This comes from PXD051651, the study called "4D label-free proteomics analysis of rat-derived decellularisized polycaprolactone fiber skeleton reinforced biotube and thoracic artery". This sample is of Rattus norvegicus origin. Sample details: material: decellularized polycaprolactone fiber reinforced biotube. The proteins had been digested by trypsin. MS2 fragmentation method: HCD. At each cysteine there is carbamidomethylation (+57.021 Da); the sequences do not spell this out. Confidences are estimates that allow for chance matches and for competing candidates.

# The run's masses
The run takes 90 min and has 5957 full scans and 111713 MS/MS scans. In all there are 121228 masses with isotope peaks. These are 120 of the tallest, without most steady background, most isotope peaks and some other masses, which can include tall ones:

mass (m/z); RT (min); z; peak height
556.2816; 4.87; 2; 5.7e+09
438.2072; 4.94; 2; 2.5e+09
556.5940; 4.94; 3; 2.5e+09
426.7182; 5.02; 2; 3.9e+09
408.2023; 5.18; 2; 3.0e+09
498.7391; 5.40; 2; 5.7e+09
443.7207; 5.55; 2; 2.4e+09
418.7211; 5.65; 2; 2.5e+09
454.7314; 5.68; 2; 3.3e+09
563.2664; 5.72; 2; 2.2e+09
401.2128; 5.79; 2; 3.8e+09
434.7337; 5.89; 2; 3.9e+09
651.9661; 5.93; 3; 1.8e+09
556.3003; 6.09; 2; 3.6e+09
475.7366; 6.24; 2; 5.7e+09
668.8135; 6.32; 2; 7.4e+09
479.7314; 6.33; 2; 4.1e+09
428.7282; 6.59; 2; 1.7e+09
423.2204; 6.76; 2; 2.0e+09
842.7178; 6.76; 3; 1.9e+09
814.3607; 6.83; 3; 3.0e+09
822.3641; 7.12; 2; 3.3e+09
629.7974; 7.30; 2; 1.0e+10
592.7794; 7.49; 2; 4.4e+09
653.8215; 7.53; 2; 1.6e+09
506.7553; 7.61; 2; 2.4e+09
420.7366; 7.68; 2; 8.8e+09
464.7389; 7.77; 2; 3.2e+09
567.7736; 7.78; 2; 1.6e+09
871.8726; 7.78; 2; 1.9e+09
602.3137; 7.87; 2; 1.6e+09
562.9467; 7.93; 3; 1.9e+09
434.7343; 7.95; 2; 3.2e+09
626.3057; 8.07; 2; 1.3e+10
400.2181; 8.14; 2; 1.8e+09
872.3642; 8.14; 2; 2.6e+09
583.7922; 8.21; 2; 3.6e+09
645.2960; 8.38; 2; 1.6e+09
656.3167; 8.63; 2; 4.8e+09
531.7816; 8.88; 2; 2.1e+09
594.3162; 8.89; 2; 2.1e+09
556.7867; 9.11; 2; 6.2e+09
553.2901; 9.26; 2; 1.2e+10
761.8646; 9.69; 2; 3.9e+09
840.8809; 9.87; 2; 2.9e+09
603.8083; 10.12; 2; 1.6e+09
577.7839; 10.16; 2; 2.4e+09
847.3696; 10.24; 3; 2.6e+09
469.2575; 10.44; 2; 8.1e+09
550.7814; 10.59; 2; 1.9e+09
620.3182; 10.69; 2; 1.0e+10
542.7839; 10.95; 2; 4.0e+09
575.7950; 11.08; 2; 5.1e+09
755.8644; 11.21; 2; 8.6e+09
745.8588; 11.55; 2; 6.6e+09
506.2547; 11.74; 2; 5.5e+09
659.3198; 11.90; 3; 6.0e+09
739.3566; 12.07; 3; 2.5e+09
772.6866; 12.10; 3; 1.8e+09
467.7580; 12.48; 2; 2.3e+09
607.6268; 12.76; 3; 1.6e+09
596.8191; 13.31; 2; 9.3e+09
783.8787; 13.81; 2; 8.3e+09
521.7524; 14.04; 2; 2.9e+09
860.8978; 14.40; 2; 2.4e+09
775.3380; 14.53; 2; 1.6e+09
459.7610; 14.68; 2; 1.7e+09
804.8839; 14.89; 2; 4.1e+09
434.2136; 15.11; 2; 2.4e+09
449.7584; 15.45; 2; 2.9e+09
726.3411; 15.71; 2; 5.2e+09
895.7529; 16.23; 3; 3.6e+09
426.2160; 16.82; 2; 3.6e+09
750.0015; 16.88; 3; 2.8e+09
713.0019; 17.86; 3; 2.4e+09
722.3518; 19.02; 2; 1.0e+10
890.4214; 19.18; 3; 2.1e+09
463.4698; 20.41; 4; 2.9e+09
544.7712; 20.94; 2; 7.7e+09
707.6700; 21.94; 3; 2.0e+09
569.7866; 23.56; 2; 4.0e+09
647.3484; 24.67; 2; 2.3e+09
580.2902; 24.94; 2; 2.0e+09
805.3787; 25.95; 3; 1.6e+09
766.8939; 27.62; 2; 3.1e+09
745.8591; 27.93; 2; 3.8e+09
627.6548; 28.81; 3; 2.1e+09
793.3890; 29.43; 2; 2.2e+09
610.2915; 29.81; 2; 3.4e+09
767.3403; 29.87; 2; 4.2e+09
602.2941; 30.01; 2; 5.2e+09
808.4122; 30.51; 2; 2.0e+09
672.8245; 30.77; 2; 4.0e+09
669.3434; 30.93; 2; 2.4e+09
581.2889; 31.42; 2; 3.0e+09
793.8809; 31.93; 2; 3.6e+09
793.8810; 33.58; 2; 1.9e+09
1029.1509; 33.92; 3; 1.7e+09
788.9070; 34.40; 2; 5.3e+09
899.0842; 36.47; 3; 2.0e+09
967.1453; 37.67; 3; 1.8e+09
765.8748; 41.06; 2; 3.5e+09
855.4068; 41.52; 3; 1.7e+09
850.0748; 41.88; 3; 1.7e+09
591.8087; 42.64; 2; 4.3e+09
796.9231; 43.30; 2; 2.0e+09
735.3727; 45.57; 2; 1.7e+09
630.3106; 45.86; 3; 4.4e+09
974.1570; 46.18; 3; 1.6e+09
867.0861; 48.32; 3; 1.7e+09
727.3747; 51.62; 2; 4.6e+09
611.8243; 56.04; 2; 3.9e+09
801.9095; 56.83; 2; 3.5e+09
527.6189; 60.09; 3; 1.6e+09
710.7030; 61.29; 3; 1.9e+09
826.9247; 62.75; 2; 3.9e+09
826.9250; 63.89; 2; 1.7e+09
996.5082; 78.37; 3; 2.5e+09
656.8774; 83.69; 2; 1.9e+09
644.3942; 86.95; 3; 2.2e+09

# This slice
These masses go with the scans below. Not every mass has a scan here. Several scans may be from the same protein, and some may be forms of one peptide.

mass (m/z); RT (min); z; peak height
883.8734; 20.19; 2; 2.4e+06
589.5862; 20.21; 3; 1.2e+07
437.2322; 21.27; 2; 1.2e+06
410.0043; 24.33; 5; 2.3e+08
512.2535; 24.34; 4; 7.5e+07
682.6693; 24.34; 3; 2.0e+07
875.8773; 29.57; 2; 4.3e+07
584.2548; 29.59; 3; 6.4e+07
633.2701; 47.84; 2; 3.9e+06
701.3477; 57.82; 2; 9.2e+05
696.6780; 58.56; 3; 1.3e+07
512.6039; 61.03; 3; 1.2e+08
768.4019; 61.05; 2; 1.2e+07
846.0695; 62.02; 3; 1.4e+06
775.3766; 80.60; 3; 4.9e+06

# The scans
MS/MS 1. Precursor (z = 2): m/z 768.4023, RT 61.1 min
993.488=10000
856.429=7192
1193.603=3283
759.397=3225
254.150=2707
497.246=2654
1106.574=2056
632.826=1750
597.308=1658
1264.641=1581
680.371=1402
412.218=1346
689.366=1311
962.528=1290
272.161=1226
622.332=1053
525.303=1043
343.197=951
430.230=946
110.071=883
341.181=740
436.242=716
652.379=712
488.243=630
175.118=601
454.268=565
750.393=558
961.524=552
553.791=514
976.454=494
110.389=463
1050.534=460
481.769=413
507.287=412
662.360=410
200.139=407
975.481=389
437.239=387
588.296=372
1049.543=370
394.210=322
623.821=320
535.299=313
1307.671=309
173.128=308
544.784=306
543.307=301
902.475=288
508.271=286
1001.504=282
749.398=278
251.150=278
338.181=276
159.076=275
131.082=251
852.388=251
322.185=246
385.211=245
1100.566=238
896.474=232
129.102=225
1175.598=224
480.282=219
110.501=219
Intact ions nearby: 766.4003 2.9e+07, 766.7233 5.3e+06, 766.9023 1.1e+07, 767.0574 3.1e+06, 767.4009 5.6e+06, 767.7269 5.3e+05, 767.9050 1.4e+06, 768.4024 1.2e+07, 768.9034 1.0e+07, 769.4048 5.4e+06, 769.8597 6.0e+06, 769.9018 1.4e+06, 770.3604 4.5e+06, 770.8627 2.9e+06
Interpretation: GTLASIHSFSVNFR (prob. 99%)
Fragment annotation:
993.488=10000 y(8)
856.429=7192 y(7)
1193.603=3283 y(10)
759.397=3225 precursor-18^2
254.150=2707 b(3)-18
497.246=2654 y(8)^2
1106.574=2056 y(9)
632.826=1750 y(11)^2
597.308=1658 y(10)^2
1264.641=1581 y(11)
680.371=1402 b(7)
412.218=1346 b(5)-18
689.366=1311 y(12)^2
962.528=1290 ?
272.161=1226 b(3)
622.332=1053 y(5)
525.303=1043 b(6)-18
343.197=951 b(4)
430.230=946 b(5)
110.071=883 Imm-H
341.181=740 ?
436.242=716 ?
652.379=712 a(7)
488.243=630 y(8)-18^2
175.118=601 y(1)
454.268=565 ?
750.393=558 ?
961.524=552 ?
553.791=514 y(9)^2
976.454=494 y(8)-17
110.389=463 ?
1050.534=460 ?
481.769=413 ?
507.287=412 ?
662.360=410 b(7)-18
200.139=407 ?
975.481=389 y(8)-18
437.239=387 ?
588.296=372 y(10)-18^2
1049.543=370 ?
394.210=322 ?
623.821=320 y(11)-18^2
535.299=313 y(4)
1307.671=309 ?
173.128=308 ?
544.784=306 y(9)-18^2
543.307=301 b(6)
902.475=288 ?
508.271=286 ?
1001.504=282 b(10)
749.398=278 b(8)-18
251.150=278 IH internal
338.181=276 SIH internal
159.076=275 b(2)
131.082=251 a(2)
852.388=251 ?
322.185=246 y(2)
385.211=245 ?
1100.566=238 b(11)
896.474=232 ?
129.102=225 ?
1175.598=224 y(10)-18
480.282=219 ?
110.501=219 ?

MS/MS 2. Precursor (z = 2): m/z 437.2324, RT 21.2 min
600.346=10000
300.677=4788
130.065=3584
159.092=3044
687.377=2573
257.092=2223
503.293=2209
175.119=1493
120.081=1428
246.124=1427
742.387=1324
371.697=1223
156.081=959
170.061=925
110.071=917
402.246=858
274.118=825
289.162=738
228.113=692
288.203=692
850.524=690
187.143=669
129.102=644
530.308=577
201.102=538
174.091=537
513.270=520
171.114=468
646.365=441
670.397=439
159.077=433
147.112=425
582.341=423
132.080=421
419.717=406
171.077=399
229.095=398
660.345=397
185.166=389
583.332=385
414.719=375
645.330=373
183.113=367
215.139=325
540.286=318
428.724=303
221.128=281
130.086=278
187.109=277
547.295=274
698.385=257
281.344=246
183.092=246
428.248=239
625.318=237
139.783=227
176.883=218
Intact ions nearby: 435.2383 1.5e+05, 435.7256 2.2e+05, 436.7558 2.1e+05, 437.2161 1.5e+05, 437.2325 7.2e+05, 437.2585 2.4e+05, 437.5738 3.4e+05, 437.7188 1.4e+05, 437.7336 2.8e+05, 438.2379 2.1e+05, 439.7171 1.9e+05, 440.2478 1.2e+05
Interpretation: WSPTINR (prob. 99%)
Fragment annotation:
600.346=10000 y(5)
300.677=4788 y(5)^2
130.065=3584 ?
159.092=3044 Imm-W
687.377=2573 y(6)
257.092=2223 ?
503.293=2209 y(4)
175.119=1493 y(1)
120.081=1428 ?
246.124=1427 a(2)
742.387=1324 ?
371.697=1223 ?
156.081=959 ?
170.061=925 ?
110.071=917 ?
402.246=858 y(3)
274.118=825 b(2)
289.162=738 y(2)
228.113=692 ?
288.203=692 ?
850.524=690 ?
187.143=669 TI-28 internal
129.102=644 ?
530.308=577 ?
201.102=538 ?
174.091=537 ?
513.270=520 ?
171.114=468 ?
646.365=441 ?
670.397=439 ?
159.077=433 ?
147.112=425 ?
582.341=423 y(5)-18
132.080=421 ?
419.717=406 ?
171.077=399 ?
229.095=398 ?
660.345=397 ?
185.166=389 ?
583.332=385 ?
414.719=375 ?
645.330=373 ?
183.113=367 ?
215.139=325 TI internal
540.286=318 ?
428.724=303 precursor-17^2
221.128=281 ?
130.086=278 ?
187.109=277 ?
547.295=274 ?
698.385=257 ?
281.344=246 ?
183.092=246 ?
428.248=239 ?
625.318=237 ?
139.783=227 ?
176.883=218 ?

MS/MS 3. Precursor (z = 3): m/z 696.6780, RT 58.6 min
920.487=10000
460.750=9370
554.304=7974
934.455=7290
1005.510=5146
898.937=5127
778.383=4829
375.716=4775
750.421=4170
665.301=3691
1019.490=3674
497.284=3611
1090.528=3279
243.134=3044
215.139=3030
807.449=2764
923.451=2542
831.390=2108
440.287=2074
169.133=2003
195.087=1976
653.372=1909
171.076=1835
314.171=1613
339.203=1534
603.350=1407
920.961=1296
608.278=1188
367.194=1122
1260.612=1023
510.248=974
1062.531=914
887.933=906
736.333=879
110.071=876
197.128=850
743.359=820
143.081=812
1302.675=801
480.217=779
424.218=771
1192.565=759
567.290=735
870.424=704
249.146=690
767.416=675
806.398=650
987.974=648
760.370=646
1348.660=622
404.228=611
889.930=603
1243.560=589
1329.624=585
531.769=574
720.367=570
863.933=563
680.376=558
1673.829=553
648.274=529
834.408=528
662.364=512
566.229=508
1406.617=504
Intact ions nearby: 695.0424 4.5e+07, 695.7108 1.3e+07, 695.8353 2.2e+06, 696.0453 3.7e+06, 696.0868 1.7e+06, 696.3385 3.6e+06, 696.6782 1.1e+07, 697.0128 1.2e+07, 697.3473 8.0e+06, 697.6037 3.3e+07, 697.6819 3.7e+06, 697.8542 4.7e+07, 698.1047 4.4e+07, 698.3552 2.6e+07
Interpretation: LEALGFQHSCINDYPPVK (prob. 90%)
Fragment annotation:
920.487=10000 ?
460.750=9370 ?
554.304=7974 ?
934.455=7290 ?
1005.510=5146 ?
898.937=5127 ?
778.383=4829 ?
375.716=4775 ?
750.421=4170 ?
665.301=3691 ?
1019.490=3674 ?
497.284=3611 ?
1090.528=3279 ?
243.134=3044 b(2)
215.139=3030 a(2)
807.449=2764 ?
923.451=2542 y(16)^2
831.390=2108 y(14)^2
440.287=2074 y(4)
169.133=2003 ?
195.087=1976 ?
653.372=1909 ?
171.076=1835 ?
314.171=1613 b(3)
339.203=1534 ?
603.350=1407 y(5)
920.961=1296 ?
608.278=1188 ?
367.194=1122 ?
1260.612=1023 ?
510.248=974 ?
1062.531=914 ?
887.933=906 y(15)^2
736.333=879 ?
110.071=876 Imm-H
197.128=850 ?
743.359=820 ?
143.081=812 ?
1302.675=801 ?
480.217=779 ?
424.218=771 ?
1192.565=759 y(10)
567.290=735 ?
870.424=704 ?
249.146=690 ?
767.416=675 ?
806.398=650 ?
987.974=648 y(17)^2
760.370=646 ?
1348.660=622 ?
404.228=611 ?
889.930=603 ?
1243.560=589 ?
1329.624=585 y(11)
531.769=574 ?
720.367=570 ?
863.933=563 ?
680.376=558 ?
1673.829=553 ?
648.274=529 ?
834.408=528 ?
662.364=512 ?
566.229=508 ?
1406.617=504 ?

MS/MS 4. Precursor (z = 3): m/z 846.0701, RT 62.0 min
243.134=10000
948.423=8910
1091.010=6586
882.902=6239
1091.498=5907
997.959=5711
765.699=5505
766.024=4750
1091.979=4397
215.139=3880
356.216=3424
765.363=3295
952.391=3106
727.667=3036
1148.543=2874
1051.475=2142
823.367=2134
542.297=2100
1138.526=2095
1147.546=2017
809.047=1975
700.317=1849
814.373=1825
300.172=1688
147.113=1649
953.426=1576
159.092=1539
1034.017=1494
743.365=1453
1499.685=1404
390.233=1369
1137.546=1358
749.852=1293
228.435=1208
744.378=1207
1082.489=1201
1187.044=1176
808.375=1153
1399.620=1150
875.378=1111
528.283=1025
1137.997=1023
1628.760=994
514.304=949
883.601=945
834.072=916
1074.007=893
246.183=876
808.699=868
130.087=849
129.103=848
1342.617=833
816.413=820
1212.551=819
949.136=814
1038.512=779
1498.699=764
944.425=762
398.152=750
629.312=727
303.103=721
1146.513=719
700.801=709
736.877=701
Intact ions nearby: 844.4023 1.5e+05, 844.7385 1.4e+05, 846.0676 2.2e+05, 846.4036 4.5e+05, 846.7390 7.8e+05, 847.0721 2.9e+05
Interpretation: IEIWVMHEVGGPHVESCGEGSVK (prob. 99%)
Fragment annotation:
243.134=10000 b(2)
948.423=8910 y(18)^2
1091.010=6586 y(20)^2
882.902=6239 y(17)^2
1091.498=5907 ?
997.959=5711 y(19)^2
765.699=5505 y(21)^3+i
766.024=4750 ?
1091.979=4397 ?
215.139=3880 a(2)
356.216=3424 b(3)
765.363=3295 y(21)^3
952.391=3106 y(9)
727.667=3036 y(20)^3
1148.543=2874 ?
1051.475=2142 y(10)
823.367=2134 y(8)
542.297=2100 b(4)
1138.526=2095 y(21)-18^2
1147.546=2017 y(21)^2
809.047=1975 ?
700.317=1849 y(14)^2
814.373=1825 y(16)^2
300.172=1688 IW internal
147.113=1649 y(1)
953.426=1576 ?
159.092=1539 Imm-W
1034.017=1494 ?
743.365=1453 b(13)^2
1499.685=1404 ?
390.233=1369 y(4)
1137.546=1358 ?
749.852=1293 y(15)^2
228.435=1208 ?
744.378=1207 ?
1082.489=1201 y(20)-17^2
1187.044=1176 ?
808.375=1153 y(22)^3
1399.620=1150 y(14)
875.378=1111 ?
528.283=1025 EIWV internal
1137.997=1023 ?
1628.760=994 ?
514.304=949 a(4)
883.601=945 ?
834.072=916 ?
1074.007=893 b(19)^2
246.183=876 y(2)
808.699=868 ?
130.087=849 y(1)-17
129.103=848 y(1)-18
1342.617=833 y(13)
816.413=820 ?
1212.551=819 ?
949.136=814 ?
1038.512=779 b(8)
1498.699=764 y(15)
944.425=762 ?
398.152=750 MHE internal
629.312=727 ?
303.103=721 ?
1146.513=719 ?
700.801=709 ?
736.877=701 ?

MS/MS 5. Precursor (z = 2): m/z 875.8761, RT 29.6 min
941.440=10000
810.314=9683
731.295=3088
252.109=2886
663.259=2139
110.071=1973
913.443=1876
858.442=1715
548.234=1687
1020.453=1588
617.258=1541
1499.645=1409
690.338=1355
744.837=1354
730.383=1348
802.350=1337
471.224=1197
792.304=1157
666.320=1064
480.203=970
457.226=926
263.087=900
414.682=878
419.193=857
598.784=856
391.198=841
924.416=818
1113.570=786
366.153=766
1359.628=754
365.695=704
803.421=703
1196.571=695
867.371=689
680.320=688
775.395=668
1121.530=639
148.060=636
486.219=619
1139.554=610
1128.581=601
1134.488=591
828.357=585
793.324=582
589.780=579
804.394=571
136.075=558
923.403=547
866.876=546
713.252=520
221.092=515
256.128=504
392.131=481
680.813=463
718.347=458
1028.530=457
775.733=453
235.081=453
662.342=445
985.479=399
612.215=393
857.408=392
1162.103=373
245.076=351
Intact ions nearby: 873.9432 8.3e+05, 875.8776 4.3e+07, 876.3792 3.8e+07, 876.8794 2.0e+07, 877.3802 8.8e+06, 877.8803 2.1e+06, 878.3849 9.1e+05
Interpretation: HNPHMNPLPTGYEDE (prob. 99%)
Fragment annotation:
941.440=10000 b(8)
810.314=9683 y(7)
731.295=3088 ?
252.109=2886 b(2)
663.259=2139 PTGYED internal
110.071=1973 Imm-H
913.443=1876 a(8)
858.442=1715 ?
548.234=1687 PTGYE internal
1020.453=1588 y(9)
617.258=1541 b(5)
1499.645=1409 y(13)
690.338=1355 PHMNPL internal
744.837=1354 b(13)^2
730.383=1348 ?
802.350=1337 b(14)^2
471.224=1197 b(8)^2
792.304=1157 y(7)-18
666.320=1064 ?
480.203=970 NPHM internal
457.226=926 ?
263.087=900 y(2)
414.682=878 b(7)^2
419.193=857 PTGY internal
598.784=856 b(11)^2
391.198=841 ?
924.416=818 b(8)-17
1113.570=786 ?
366.153=766 ?
1359.628=754 b(12)
365.695=704 ?
803.421=703 ?
1196.571=695 b(11)
867.371=689 precursor-17^2
680.320=688 b(12)^2
775.395=668 ?
1121.530=639 b(10)-18
148.060=636 y(1)
486.219=619 b(4)
1139.554=610 ?
1128.581=601 ?
1134.488=591 y(10)
828.357=585 b(7)
793.324=582 ?
589.780=579 b(11)-18^2
804.394=571 ?
136.075=558 Imm-Y
923.403=547 y(8)
866.876=546 precursor-18^2
713.252=520 ?
221.092=515 GY internal
256.128=504 PTG internal
392.131=481 y(3)
680.813=463 ?
718.347=458 ?
1028.530=457 ?
775.733=453 ?
235.081=453 b(2)-17
662.342=445 ?
985.479=399 ?
612.215=393 y(5)
857.408=392 ?
1162.103=373 ?
245.076=351 y(2)-18

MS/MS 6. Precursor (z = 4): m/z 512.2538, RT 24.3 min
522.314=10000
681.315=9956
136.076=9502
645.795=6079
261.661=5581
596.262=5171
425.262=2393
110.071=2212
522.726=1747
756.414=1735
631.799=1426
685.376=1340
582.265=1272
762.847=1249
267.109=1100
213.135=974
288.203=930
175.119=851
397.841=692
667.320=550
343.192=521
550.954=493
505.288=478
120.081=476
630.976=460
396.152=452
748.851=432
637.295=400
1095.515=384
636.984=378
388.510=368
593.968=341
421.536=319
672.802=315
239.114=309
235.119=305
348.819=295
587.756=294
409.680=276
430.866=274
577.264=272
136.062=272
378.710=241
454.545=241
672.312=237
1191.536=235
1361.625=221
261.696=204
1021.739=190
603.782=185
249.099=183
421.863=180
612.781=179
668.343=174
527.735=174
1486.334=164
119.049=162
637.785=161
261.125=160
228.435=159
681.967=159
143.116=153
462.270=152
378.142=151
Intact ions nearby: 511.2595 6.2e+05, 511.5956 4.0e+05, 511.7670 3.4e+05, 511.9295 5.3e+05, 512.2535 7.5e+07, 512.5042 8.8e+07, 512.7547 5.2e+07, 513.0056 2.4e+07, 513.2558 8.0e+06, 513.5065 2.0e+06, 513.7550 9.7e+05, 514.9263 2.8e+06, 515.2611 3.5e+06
Interpretation: HEEHERPEFVAYPHLR (prob. 99%)
Fragment annotation:
522.314=10000 y(4)
681.315=9956 b(11)^2
136.076=9502 Imm-Y
645.795=6079 b(10)^2
261.661=5581 y(4)^2
596.262=5171 b(9)^2
425.262=2393 y(3)
110.071=2212 Imm-H
522.726=1747 b(8)^2
756.414=1735 y(6)
631.799=1426 ?
685.376=1340 y(5)
582.265=1272 ?
762.847=1249 b(12)^2
267.109=1100 b(2)
213.135=974 y(3)^2
288.203=930 y(2)
175.119=851 y(1)
397.841=692 b(9)^3
667.320=550 ?
343.192=521 y(5)^2
550.954=493 y(13)^3
505.288=478 y(4)-17
120.081=476 Imm-F
630.976=460 ?
396.152=452 b(3)
748.851=432 ?
637.295=400 ?
1095.515=384 ?
636.984=378 y(15)^3
388.510=368 ?
593.968=341 y(14)^3
421.536=319 ?
672.802=315 b(11)-17^2
239.114=309 a(2)
235.119=305 PH internal
348.819=295 b(8)^3
587.756=294 ?
409.680=276 b(6)^2
430.866=274 b(10)^3
577.264=272 ?
136.062=272 ?
378.710=241 y(6)^2
454.545=241 b(11)^3
672.312=237 b(11)-18^2
1191.536=235 ?
1361.625=221 b(11)
261.696=204 ?
1021.739=190 ?
603.782=185 ?
249.099=183 b(2)-18
421.863=180 ?
612.781=179 ?
668.343=174 ?
527.735=174 ?
1486.334=164 ?
119.049=162 ?
637.785=161 ?
261.125=160 YP internal
228.435=159 ?
681.967=159 ?
143.116=153 ?
462.270=152 ?
378.142=151 b(3)-18

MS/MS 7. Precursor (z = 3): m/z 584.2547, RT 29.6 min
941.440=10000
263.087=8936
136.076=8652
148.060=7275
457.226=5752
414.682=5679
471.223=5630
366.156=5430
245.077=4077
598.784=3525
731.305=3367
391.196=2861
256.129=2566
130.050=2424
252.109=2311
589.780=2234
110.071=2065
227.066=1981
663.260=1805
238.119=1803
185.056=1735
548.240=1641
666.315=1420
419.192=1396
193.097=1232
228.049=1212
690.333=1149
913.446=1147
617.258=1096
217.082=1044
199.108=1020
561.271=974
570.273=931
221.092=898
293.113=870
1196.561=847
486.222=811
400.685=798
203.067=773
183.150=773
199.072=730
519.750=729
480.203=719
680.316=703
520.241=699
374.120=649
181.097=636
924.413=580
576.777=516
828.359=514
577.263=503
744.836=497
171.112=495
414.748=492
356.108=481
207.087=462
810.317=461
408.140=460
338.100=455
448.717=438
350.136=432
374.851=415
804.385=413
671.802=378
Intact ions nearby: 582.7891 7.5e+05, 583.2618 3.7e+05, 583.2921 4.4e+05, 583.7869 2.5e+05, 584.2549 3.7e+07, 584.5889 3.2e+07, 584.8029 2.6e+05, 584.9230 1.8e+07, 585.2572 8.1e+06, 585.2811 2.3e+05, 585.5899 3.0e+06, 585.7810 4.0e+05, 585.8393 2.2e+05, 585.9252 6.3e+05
The same neutral mass as scan 5, in a different charge state and at about the same time. The peaks in common include scan 5's b(8)^2, b(11), b(11)^2, b(12)^2, b(13)^2, y(1), y(2) and y(7).
Interpretation: HNPHMNPLPTGYEDE (prob. 99%)
Fragment annotation:
941.440=10000 b(8)
263.087=8936 y(2)
136.076=8652 Imm-Y
148.060=7275 y(1)
457.226=5752 ?
414.682=5679 b(7)^2
471.223=5630 b(8)^2
366.156=5430 b(6)^2
245.077=4077 y(2)-18
598.784=3525 b(11)^2
731.305=3367 b(6)
391.196=2861 ?
256.129=2566 PTG internal
130.050=2424 y(1)-18
252.109=2311 b(2)
589.780=2234 b(11)-18^2
110.071=2065 Imm-H
227.066=1981 ?
663.260=1805 PTGYED internal
238.119=1803 PTG-18 internal
185.056=1735 ?
548.240=1641 ?
666.315=1420 ?
419.192=1396 PTGY internal
193.097=1232 GY-28 internal
228.049=1212 ?
690.333=1149 ?
913.446=1147 a(8)
617.258=1096 b(5)
217.082=1044 ?
199.108=1020 PT internal
561.271=974 b(10)-18^2
570.273=931 b(10)^2
221.092=898 GY internal
293.113=870 YE internal
1196.561=847 b(11)
486.222=811 b(4)
400.685=798 ?
203.067=773 ?
183.150=773 ?
199.072=730 ?
519.750=729 b(9)^2
480.203=719 NPHM internal
680.316=703 b(12)^2
520.241=699 ?
374.120=649 y(3)-18
181.097=636 PT-18 internal
924.413=580 b(8)-17
576.777=516 ?
828.359=514 b(7)
577.263=503 ?
744.836=497 b(13)^2
171.112=495 PT-28 internal
414.748=492 ?
356.108=481 ?
207.087=462 ?
810.317=461 y(7)
408.140=460 YED internal
338.100=455 ?
448.717=438 ?
350.136=432 GYE internal
374.851=415 ?
804.385=413 ?
671.802=378 b(12)-17^2

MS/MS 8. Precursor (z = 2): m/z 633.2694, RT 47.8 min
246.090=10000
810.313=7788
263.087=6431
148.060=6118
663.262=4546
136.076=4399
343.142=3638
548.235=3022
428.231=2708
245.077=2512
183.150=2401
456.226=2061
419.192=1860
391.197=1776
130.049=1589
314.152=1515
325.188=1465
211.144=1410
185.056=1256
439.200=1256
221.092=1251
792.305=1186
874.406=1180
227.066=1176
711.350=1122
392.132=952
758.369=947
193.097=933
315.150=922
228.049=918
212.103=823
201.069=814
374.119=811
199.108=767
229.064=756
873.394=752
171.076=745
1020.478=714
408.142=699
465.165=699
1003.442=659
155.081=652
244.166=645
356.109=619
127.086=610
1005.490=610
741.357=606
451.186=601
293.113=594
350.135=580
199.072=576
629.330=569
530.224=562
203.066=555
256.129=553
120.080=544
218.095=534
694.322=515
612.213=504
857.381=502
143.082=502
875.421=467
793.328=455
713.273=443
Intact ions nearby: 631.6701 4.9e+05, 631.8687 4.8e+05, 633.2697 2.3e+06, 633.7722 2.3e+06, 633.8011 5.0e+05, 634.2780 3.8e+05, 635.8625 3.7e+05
Compared with scan 5, this peptide measures about 485.21 Da lighter. Recurring here: that scan's y(1), y(2), y(3), y(5) and y(7). Moved by the same mass: scan 5's b(7) to 343.142 (b(3) here), b(8) to 456.226 (b(4) here), b(11) to 711.350 (b(7) here), b(12) to 874.406 (b(8) here).
Interpretation: MNPLPTGYEDE (prob. 99%)
Fragment annotation:
246.090=10000 b(2)
810.313=7788 y(7)
263.087=6431 y(2)
148.060=6118 y(1)
663.262=4546 PTGYED internal
136.076=4399 Imm-Y
343.142=3638 b(3)
548.235=3022 PTGYE internal
428.231=2708 a(4)
245.077=2512 y(2)-18
183.150=2401 PL-28 internal
456.226=2061 b(4)
419.192=1860 PTGY internal
391.197=1776 ?
130.049=1589 y(1)-18
314.152=1515 ?
325.188=1465 NPL internal
211.144=1410 PL internal
185.056=1256 ?
439.200=1256 b(4)-17
221.092=1251 GY internal
792.305=1186 y(7)-18
874.406=1180 b(8)
227.066=1176 ?
711.350=1122 b(7)
392.132=952 y(3)
758.369=947 ?
193.097=933 GY-28 internal
315.150=922 a(3)
228.049=918 ?
212.103=823 NP internal
201.069=814 ?
374.119=811 y(3)-18
199.108=767 PT internal
229.064=756 b(2)-17
873.394=752 ?
171.076=745 ?
1020.478=714 ?
408.142=699 YED internal
465.165=699 ?
1003.442=659 b(9)
155.081=652 ?
244.166=645 ?
356.109=619 ?
127.086=610 ?
1005.490=610 ?
741.357=606 ?
451.186=601 ?
293.113=594 YE internal
350.135=580 GYE internal
199.072=576 ?
629.330=569 PLPTGY internal
530.224=562 ?
203.066=555 ?
256.129=553 PTG internal
120.080=544 ?
218.095=534 a(2)
694.322=515 b(7)-17
612.213=504 y(5)
857.381=502 b(8)-17
143.082=502 ?
875.421=467 ?
793.328=455 ?
713.273=443 ?

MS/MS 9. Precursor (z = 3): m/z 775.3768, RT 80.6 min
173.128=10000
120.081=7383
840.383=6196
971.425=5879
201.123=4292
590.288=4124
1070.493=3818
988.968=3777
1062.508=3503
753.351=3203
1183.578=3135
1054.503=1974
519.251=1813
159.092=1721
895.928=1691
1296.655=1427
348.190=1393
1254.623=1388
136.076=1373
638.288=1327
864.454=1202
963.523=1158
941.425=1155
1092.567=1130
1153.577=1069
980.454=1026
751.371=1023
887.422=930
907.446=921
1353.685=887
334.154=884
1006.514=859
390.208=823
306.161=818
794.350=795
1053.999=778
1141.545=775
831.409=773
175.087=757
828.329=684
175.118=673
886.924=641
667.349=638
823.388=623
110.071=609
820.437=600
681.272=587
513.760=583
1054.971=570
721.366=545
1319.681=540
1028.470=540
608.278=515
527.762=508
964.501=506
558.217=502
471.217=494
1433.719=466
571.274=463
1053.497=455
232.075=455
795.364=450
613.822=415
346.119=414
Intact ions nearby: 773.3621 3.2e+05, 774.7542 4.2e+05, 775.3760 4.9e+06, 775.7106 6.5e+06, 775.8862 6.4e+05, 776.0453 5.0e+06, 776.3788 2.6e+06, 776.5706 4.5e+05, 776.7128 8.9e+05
Interpretation: SLFWENNHLLVMSYAENTR (prob. 99%)
Fragment annotation:
173.128=10000 a(2)
120.081=7383 Imm-F
840.383=6196 y(7)
971.425=5879 y(8)
201.123=4292 b(2)
590.288=4124 y(5)
1070.493=3818 y(9)
988.968=3777 y(16)^2
1062.508=3503 y(17)^2
753.351=3203 y(6)
1183.578=3135 y(10)
1054.503=1974 ?
519.251=1813 y(4)
159.092=1721 Imm-W
895.928=1691 y(15)^2
1296.655=1427 y(11)
348.190=1393 b(3)
1254.623=1388 b(10)
136.076=1373 Imm-Y
638.288=1327 ?
864.454=1202 ?
963.523=1158 ?
941.425=1155 ?
1092.567=1130 ?
1153.577=1069 ?
980.454=1026 y(16)-17^2
751.371=1023 ?
887.422=930 y(15)-17^2
907.446=921 ?
1353.685=887 b(11)
334.154=884 FW internal
1006.514=859 ?
390.208=823 y(3)
306.161=818 FW-28 internal
794.350=795 ?
1053.999=778 y(17)-17^2
1141.545=775 b(9)
831.409=773 y(14)^2
175.087=757 ?
828.329=684 ?
175.118=673 y(1)
886.924=641 y(15)-18^2
667.349=638 ?
823.388=623 ?
110.071=609 Imm-H
820.437=600 ?
681.272=587 ?
513.760=583 ?
1054.971=570 ?
721.366=545 ?
1319.681=540 ?
1028.470=540 ?
608.278=515 ?
527.762=508 ?
964.501=506 ?
558.217=502 ?
471.217=494 ?
1433.719=466 y(12)
571.274=463 b(9)^2
1053.497=455 y(17)-18^2
232.075=455 ?
795.364=450 ?
613.822=415 ?
346.119=414 ?
Likely also present: ACNLEVILGFDGSR, 2+, precursor 775.89. Ions: b(2) 232.075, b(3) 346.119, y(6) 638.288, y(7) 751.371, y(8) 864.454, y(9) 963.523, y(10) 1092.567

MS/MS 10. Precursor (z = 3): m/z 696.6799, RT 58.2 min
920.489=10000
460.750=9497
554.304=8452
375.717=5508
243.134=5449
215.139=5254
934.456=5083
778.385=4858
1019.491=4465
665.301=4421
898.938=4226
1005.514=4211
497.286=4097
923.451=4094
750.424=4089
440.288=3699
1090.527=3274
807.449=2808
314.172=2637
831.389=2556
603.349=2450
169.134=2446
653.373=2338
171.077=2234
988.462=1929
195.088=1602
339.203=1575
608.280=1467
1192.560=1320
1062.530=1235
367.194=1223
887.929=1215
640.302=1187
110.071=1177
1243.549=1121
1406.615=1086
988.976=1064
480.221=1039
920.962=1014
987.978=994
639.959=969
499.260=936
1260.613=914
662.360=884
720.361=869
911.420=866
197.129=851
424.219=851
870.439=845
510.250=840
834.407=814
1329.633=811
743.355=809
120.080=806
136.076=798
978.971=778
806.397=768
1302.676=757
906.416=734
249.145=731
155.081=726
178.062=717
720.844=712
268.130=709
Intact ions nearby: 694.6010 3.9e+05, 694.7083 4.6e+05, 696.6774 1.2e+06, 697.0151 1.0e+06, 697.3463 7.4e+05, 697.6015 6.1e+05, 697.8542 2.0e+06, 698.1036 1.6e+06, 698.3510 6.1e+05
Same precursor as scan 3 and at about the same time. Recurring here: that scan's y(4), y(5), y(10), y(11), y(14)^2, y(15)^2, y(16)^2 and y(17)^2.
Interpretation: LEALGFQHSCINDYPPVK (prob. 90%)
Fragment annotation:
920.489=10000 ?
460.750=9497 ?
554.304=8452 ?
375.717=5508 ?
243.134=5449 b(2)
215.139=5254 a(2)
934.456=5083 ?
778.385=4858 ?
1019.491=4465 ?
665.301=4421 ?
898.938=4226 ?
1005.514=4211 ?
497.286=4097 ?
923.451=4094 y(16)^2
750.424=4089 ?
440.288=3699 y(4)
1090.527=3274 ?
807.449=2808 ?
314.172=2637 b(3)
831.389=2556 y(14)^2
603.349=2450 y(5)
169.134=2446 ?
653.373=2338 ?
171.077=2234 ?
988.462=1929 ?
195.088=1602 ?
339.203=1575 ?
608.280=1467 ?
1192.560=1320 y(10)
1062.530=1235 ?
367.194=1223 ?
887.929=1215 y(15)^2
640.302=1187 ?
110.071=1177 Imm-H
1243.549=1121 ?
1406.615=1086 ?
988.976=1064 ?
480.221=1039 ?
920.962=1014 ?
987.978=994 y(17)^2
639.959=969 ?
499.260=936 ?
1260.613=914 ?
662.360=884 ?
720.361=869 ?
911.420=866 ?
197.129=851 ?
424.219=851 ?
870.439=845 ?
510.250=840 ?
834.407=814 ?
1329.633=811 y(11)
743.355=809 ?
120.080=806 Imm-F
136.076=798 Imm-Y
978.971=778 y(17)-18^2
806.397=768 ?
1302.676=757 ?
906.416=734 ?
249.145=731 ?
155.081=726 ?
178.062=717 ?
720.844=712 ?
268.130=709 ?

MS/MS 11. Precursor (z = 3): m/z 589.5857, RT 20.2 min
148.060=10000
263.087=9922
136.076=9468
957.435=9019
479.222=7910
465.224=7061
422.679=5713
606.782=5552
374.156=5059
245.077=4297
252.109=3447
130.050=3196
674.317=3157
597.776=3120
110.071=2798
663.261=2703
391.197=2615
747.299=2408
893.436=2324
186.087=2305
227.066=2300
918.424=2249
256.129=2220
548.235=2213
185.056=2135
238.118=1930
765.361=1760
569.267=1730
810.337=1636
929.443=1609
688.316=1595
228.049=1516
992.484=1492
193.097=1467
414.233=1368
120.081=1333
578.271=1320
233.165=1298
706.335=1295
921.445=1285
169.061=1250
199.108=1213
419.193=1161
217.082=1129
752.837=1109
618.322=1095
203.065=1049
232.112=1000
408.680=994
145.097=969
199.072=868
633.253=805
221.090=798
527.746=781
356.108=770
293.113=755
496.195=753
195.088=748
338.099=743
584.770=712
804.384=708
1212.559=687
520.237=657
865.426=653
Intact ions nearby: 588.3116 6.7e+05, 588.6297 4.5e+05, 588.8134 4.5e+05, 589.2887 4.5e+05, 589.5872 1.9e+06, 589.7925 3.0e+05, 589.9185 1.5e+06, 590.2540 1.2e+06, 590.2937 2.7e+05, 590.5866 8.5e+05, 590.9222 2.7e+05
Against scan 7, this peptide measures about 15.99 Da heavier. Shared peaks include scan 7's b(2), y(1) and y(2). Moved by the same mass, divided by the ion's charge: that scan's b(5) to 633.253, b(6) to 747.299, b(6)^2 to 374.156, b(7)^2 to 422.679, b(8) to 957.435.
Interpretation: HNPHM(ox)NPLPTGYEDE (prob. 65%); or HNP(ox)HMNPLPTGYEDE (prob. 30%)
Same sequence; the site is what is uncertain.
Fragment annotation for the leading candidate:
148.060=10000 y(1)
263.087=9922 y(2)
136.076=9468 Imm-Y
957.435=9019 b(8)
479.222=7910 b(8)^2
465.224=7061 ?
422.679=5713 b(7)^2
606.782=5552 b(11)^2
374.156=5059 b(6)^2
245.077=4297 y(2)-18
252.109=3447 b(2)
130.050=3196 y(1)-18
674.317=3157 ?
597.776=3120 b(11)-18^2
110.071=2798 Imm-H
663.261=2703 PTGYED internal
391.197=2615 ?
747.299=2408 b(6)
893.436=2324 b(8)-64
186.087=2305 ?
227.066=2300 ?
918.424=2249 ?
256.129=2220 PTG internal
548.235=2213 PTGYE internal
185.056=2135 ?
238.118=1930 PTG-18 internal
765.361=1760 ?
569.267=1730 b(10)-18^2
810.337=1636 ?
929.443=1609 a(8)
688.316=1595 b(12)^2
228.049=1516 ?
992.484=1492 ?
193.097=1467 GY-28 internal
414.233=1368 ?
120.081=1333 ?
578.271=1320 b(10)^2
233.165=1298 ?
706.335=1295 PHM(ox)NPL internal
921.445=1285 ?
169.061=1250 ?
199.108=1213 PT internal
419.193=1161 PTGY internal
217.082=1129 ?
752.837=1109 b(13)^2
618.322=1095 ?
203.065=1049 ?
232.112=1000 ?
408.680=994 ?
145.097=969 ?
199.072=868 ?
633.253=805 b(5)
221.090=798 GY internal
527.746=781 b(9)^2
356.108=770 ?
293.113=755 YE internal
496.195=753 NPHM(ox) internal
195.088=748 ?
338.099=743 ?
584.770=712 ?
804.384=708 ?
1212.559=687 b(11)
520.237=657 ?
865.426=653 ?

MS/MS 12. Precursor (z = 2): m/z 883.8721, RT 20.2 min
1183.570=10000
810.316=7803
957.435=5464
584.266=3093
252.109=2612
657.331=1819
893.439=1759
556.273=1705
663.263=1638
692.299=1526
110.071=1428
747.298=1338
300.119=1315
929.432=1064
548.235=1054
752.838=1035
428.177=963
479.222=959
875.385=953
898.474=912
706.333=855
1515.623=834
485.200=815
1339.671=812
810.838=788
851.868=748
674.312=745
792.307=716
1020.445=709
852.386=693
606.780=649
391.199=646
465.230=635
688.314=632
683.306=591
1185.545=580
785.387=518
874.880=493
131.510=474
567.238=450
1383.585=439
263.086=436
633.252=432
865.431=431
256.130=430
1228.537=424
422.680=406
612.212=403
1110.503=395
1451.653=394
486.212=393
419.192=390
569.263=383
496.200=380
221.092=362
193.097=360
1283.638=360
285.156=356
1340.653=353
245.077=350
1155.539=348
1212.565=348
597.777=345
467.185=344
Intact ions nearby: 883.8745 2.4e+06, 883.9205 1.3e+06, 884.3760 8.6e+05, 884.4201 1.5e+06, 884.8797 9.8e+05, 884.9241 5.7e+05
Relative to scan 7, the neutral mass is about 15.99 Da heavier. Shared peaks include scan 7's b(2), b(4), y(2) and y(7). Moved by the same mass, divided by the ion's charge: scan 7's b(5) to 633.252, b(6) to 747.298, b(7)^2 to 422.680, b(8) to 957.435, b(8)^2 to 479.222.
Interpretation: HNPHM(ox)NPLPTGYEDE (prob. 85%); or HNP(ox)HMNPLPTGYEDE (prob. 15%)
Same sequence; the site is what is uncertain.
Fragment annotation for the leading candidate:
1183.570=10000 ?
810.316=7803 y(7)
957.435=5464 b(8)
584.266=3093 ?
252.109=2612 b(2)
657.331=1819 ?
893.439=1759 b(8)-64
556.273=1705 ?
663.263=1638 PTGYED internal
692.299=1526 ?
110.071=1428 Imm-H
747.298=1338 b(6)
300.119=1315 ?
929.432=1064 ?
548.235=1054 PTGYE internal
752.838=1035 b(13)^2
428.177=963 ?
479.222=959 b(8)^2
875.385=953 precursor-18^2+i
898.474=912 ?
706.333=855 PHM(ox)NPL internal
1515.623=834 y(13)
485.200=815 ?
1339.671=812 ?
810.838=788 ?
851.868=748 ?
674.312=745 ?
792.307=716 y(7)-18
1020.445=709 y(9)
852.386=693 ?
606.780=649 b(11)^2
391.199=646 ?
465.230=635 ?
688.314=632 b(12)^2
683.306=591 ?
1185.545=580 ?
785.387=518 ?
874.880=493 precursor-18^2
131.510=474 ?
567.238=450 ?
1383.585=439 ?
263.086=436 y(2)
633.252=432 b(5)
865.431=431 ?
256.130=430 PTG internal
1228.537=424 ?
422.680=406 b(7)^2
612.212=403 y(5)
1110.503=395 ?
1451.653=394 ?
486.212=393 b(4)
419.192=390 PTGY internal
569.263=383 b(10)-18^2
496.200=380 NPHM(ox) internal
221.092=362 GY internal
193.097=360 GY-28 internal
1283.638=360 ?
285.156=356 ?
1340.653=353 ?
245.077=350 y(2)-18
1155.539=348 b(10)
1212.565=348 b(11)
597.777=345 b(11)-18^2
467.185=344 ?

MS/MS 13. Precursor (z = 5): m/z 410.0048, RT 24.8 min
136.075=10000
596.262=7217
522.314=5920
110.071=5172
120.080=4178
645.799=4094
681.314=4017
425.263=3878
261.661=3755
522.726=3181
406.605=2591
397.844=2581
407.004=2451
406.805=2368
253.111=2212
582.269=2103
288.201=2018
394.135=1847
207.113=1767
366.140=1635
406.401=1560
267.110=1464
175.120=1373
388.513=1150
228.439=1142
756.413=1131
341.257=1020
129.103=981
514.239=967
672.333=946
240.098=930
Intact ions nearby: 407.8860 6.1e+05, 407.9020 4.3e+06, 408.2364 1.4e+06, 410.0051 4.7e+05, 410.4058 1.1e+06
Same neutral mass as scan 6, in a different charge state and at about the same time. Shared peaks include that scan's b(10)^2, b(11)^2, y(1), y(2), y(3), y(4), y(4)^2 and y(6).
Interpretation: HEEHERPEFVAYPHLR (prob. 99%)
Fragment annotation:
136.075=10000 Imm-Y
596.262=7217 b(9)^2
522.314=5920 y(4)
110.071=5172 Imm-H
120.080=4178 Imm-F
645.799=4094 b(10)^2
681.314=4017 b(11)^2
425.263=3878 y(3)
261.661=3755 y(4)^2
522.726=3181 b(8)^2
406.605=2591 precursor-17^5
397.844=2581 b(9)^3
407.004=2451 precursor-17^5+2i
406.805=2368 precursor-17^5+i
253.111=2212 ?
582.269=2103 ?
288.201=2018 y(2)
394.135=1847 ?
207.113=1767 ?
366.140=1635 ?
406.401=1560 precursor-18^5
267.110=1464 b(2)
175.120=1373 y(1)
388.513=1150 ?
228.439=1142 ?
756.413=1131 y(6)
341.257=1020 ?
129.103=981 ?
514.239=967 ?
672.333=946 ?
240.098=930 ?

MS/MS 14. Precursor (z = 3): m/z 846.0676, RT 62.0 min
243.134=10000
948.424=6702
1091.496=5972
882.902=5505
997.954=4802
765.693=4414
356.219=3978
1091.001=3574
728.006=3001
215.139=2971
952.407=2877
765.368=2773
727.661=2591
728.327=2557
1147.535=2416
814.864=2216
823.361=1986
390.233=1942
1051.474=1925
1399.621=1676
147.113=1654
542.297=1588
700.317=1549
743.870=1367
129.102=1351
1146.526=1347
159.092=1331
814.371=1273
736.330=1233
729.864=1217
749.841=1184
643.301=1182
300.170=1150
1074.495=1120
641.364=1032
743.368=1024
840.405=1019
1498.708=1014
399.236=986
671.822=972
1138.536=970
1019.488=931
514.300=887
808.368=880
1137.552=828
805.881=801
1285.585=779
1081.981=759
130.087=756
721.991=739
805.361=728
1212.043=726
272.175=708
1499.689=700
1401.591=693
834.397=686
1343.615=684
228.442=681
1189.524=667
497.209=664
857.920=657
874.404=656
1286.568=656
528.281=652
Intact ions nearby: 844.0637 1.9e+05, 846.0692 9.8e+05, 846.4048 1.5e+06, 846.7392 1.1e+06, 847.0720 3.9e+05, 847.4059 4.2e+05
The same precursor as scan 4 and at about the same time. The peaks in common include that scan's y(15)^2, y(16)^2, y(17)^2, y(18)^2, y(19)^2, y(20)^2, y(20)^3 and y(21)^2.
Interpretation: IEIWVMHEVGGPHVESCGEGSVK (prob. 99%)
Fragment annotation:
243.134=10000 b(2)
948.424=6702 y(18)^2
1091.496=5972 y(20)^2+i
882.902=5505 y(17)^2
997.954=4802 y(19)^2
765.693=4414 ?
356.219=3978 b(3)
1091.001=3574 y(20)^2
728.006=3001 ?
215.139=2971 a(2)
952.407=2877 y(9)
765.368=2773 ?
727.661=2591 y(20)^3
728.327=2557 ?
1147.535=2416 y(21)^2
814.864=2216 ?
823.361=1986 y(8)
390.233=1942 y(4)
1051.474=1925 y(10)
1399.621=1676 y(14)
147.113=1654 y(1)
542.297=1588 b(4)
700.317=1549 y(14)^2
743.870=1367 b(13)^2+i
129.102=1351 y(1)-18
1146.526=1347 ?
159.092=1331 Imm-W
814.371=1273 y(16)^2
736.330=1233 y(7)
729.864=1217 ?
749.841=1184 y(15)^2
643.301=1182 y(12)^2
300.170=1150 IW internal
1074.495=1120 ?
641.364=1032 b(5)
743.368=1024 b(13)^2
840.405=1019 precursor-17^3
1498.708=1014 y(15)
399.236=986 IWV internal
671.822=972 ?
1138.536=970 y(21)-18^2
1019.488=931 ?
514.300=887 a(4)
808.368=880 ?
1137.552=828 ?
805.881=801 ?
1285.585=779 y(12)
1081.981=759 y(20)-18^2
130.087=756 y(1)-17
721.991=739 ?
805.361=728 y(8)-18
1212.043=726 y(22)^2
272.175=708 IW-28 internal
1499.689=700 ?
1401.591=693 ?
834.397=686 ?
1343.615=684 ?
228.442=681 ?
1189.524=667 ?
497.209=664 ?
857.920=657 ?
874.404=656 ?
1286.568=656 ?
528.281=652 EIWV internal

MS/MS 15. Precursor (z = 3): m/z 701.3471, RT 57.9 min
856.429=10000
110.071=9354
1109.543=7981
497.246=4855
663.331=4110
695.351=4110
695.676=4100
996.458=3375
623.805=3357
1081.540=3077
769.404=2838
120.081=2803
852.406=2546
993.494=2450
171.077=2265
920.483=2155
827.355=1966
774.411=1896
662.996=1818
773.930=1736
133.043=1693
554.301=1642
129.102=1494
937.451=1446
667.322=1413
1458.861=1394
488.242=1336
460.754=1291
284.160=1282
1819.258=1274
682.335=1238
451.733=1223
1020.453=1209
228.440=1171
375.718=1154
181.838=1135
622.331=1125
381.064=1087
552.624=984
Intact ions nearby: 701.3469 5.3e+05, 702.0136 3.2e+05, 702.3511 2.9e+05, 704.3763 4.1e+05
Relative to scan 1, this peptide measures about 566.23 Da heavier. The peaks in common include that scan's y(5), y(7), y(8) and y(8)^2. Moved by the same mass: that scan's b(5) to 996.458 (b(9) here), b(6) to 1109.543 (b(10) here).
Interpretation: SCYRGTLASIHSFSVNFR (prob. 90%)
Fragment annotation:
856.429=10000 y(7)
110.071=9354 Imm-H
1109.543=7981 b(10)
497.246=4855 y(8)^2
663.331=4110 ?
695.351=4110 precursor-18^3
695.676=4100 precursor-17^3
996.458=3375 b(9)
623.805=3357 b(11)^2
1081.540=3077 ?
769.404=2838 y(6)
120.081=2803 Imm-F
852.406=2546 ?
993.494=2450 y(8)
171.077=2265 ?
920.483=2155 ?
827.355=1966 ?
774.411=1896 ?
662.996=1818 ?
773.930=1736 ?
133.043=1693 Imm-C(cam)
554.301=1642 ?
129.102=1494 ?
937.451=1446 ?
667.322=1413 b(12)^2
1458.861=1394 ?
488.242=1336 y(8)-18^2
460.754=1291 ?
284.160=1282 ?
1819.258=1274 ?
682.335=1238 ?
451.733=1223 ?
1020.453=1209 ?
228.440=1171 ?
375.718=1154 ?
181.838=1135 ?
622.331=1125 y(5)
381.064=1087 ?
552.624=984 ?

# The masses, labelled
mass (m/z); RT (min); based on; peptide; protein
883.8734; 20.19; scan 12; HNPHM(ox)NPLPTGYEDE (site uncertain); Cox6a1
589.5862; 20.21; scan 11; HNPHM(ox)NPLPTGYEDE (site uncertain); Cox6a1
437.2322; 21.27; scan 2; WSPTINR; Prpf8
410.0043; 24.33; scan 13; HEEHERPEFVAYPHLR; Cox6a1
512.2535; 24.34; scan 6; HEEHERPEFVAYPHLR; Cox6a1
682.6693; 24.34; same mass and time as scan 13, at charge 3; HEEHERPEFVAYPHLR; Cox6a1
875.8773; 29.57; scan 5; HNPHMNPLPTGYEDE; Cox6a1
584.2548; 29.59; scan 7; HNPHMNPLPTGYEDE; Cox6a1
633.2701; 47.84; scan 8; MNPLPTGYEDE; Cox6a1
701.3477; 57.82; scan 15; SCYRGTLASIHSFSVNFR; Prg2
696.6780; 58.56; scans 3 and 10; LEALGFQHSCINDYPPVK; Bst1
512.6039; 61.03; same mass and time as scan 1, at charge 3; GTLASIHSFSVNFR; Prg2
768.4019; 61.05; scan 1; GTLASIHSFSVNFR; Prg2
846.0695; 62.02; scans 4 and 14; IEIWVMHEVGGPHVESCGEGSVK; Bst1
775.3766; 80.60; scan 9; SLFWENNHLLVMSYAENTR; Bst1

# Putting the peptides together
- Scans 1 and 15: 2 peptides of Bone marrow proteoglycan (Prg2, Q63189). These scans cover residues 132-149 of its 227 residues.
- Scans 3, 4, 9, 10 and 14: 3 peptides of ADP-ribosyl cyclase/cyclic ADP-ribose hydrolase 2 (Bst1, Q63072). These scans cover residues 107-125, 223-245 and 251-268 of its 319 residues.
- Scans 5, 6, 7, 8, 11, 12 and 13: 3 peptides of Cytochrome c oxidase subunit 6A1, mitochondrial (Cox6a1, P10818). These scans cover residues 65-80 and 97-111 of its 111 residues.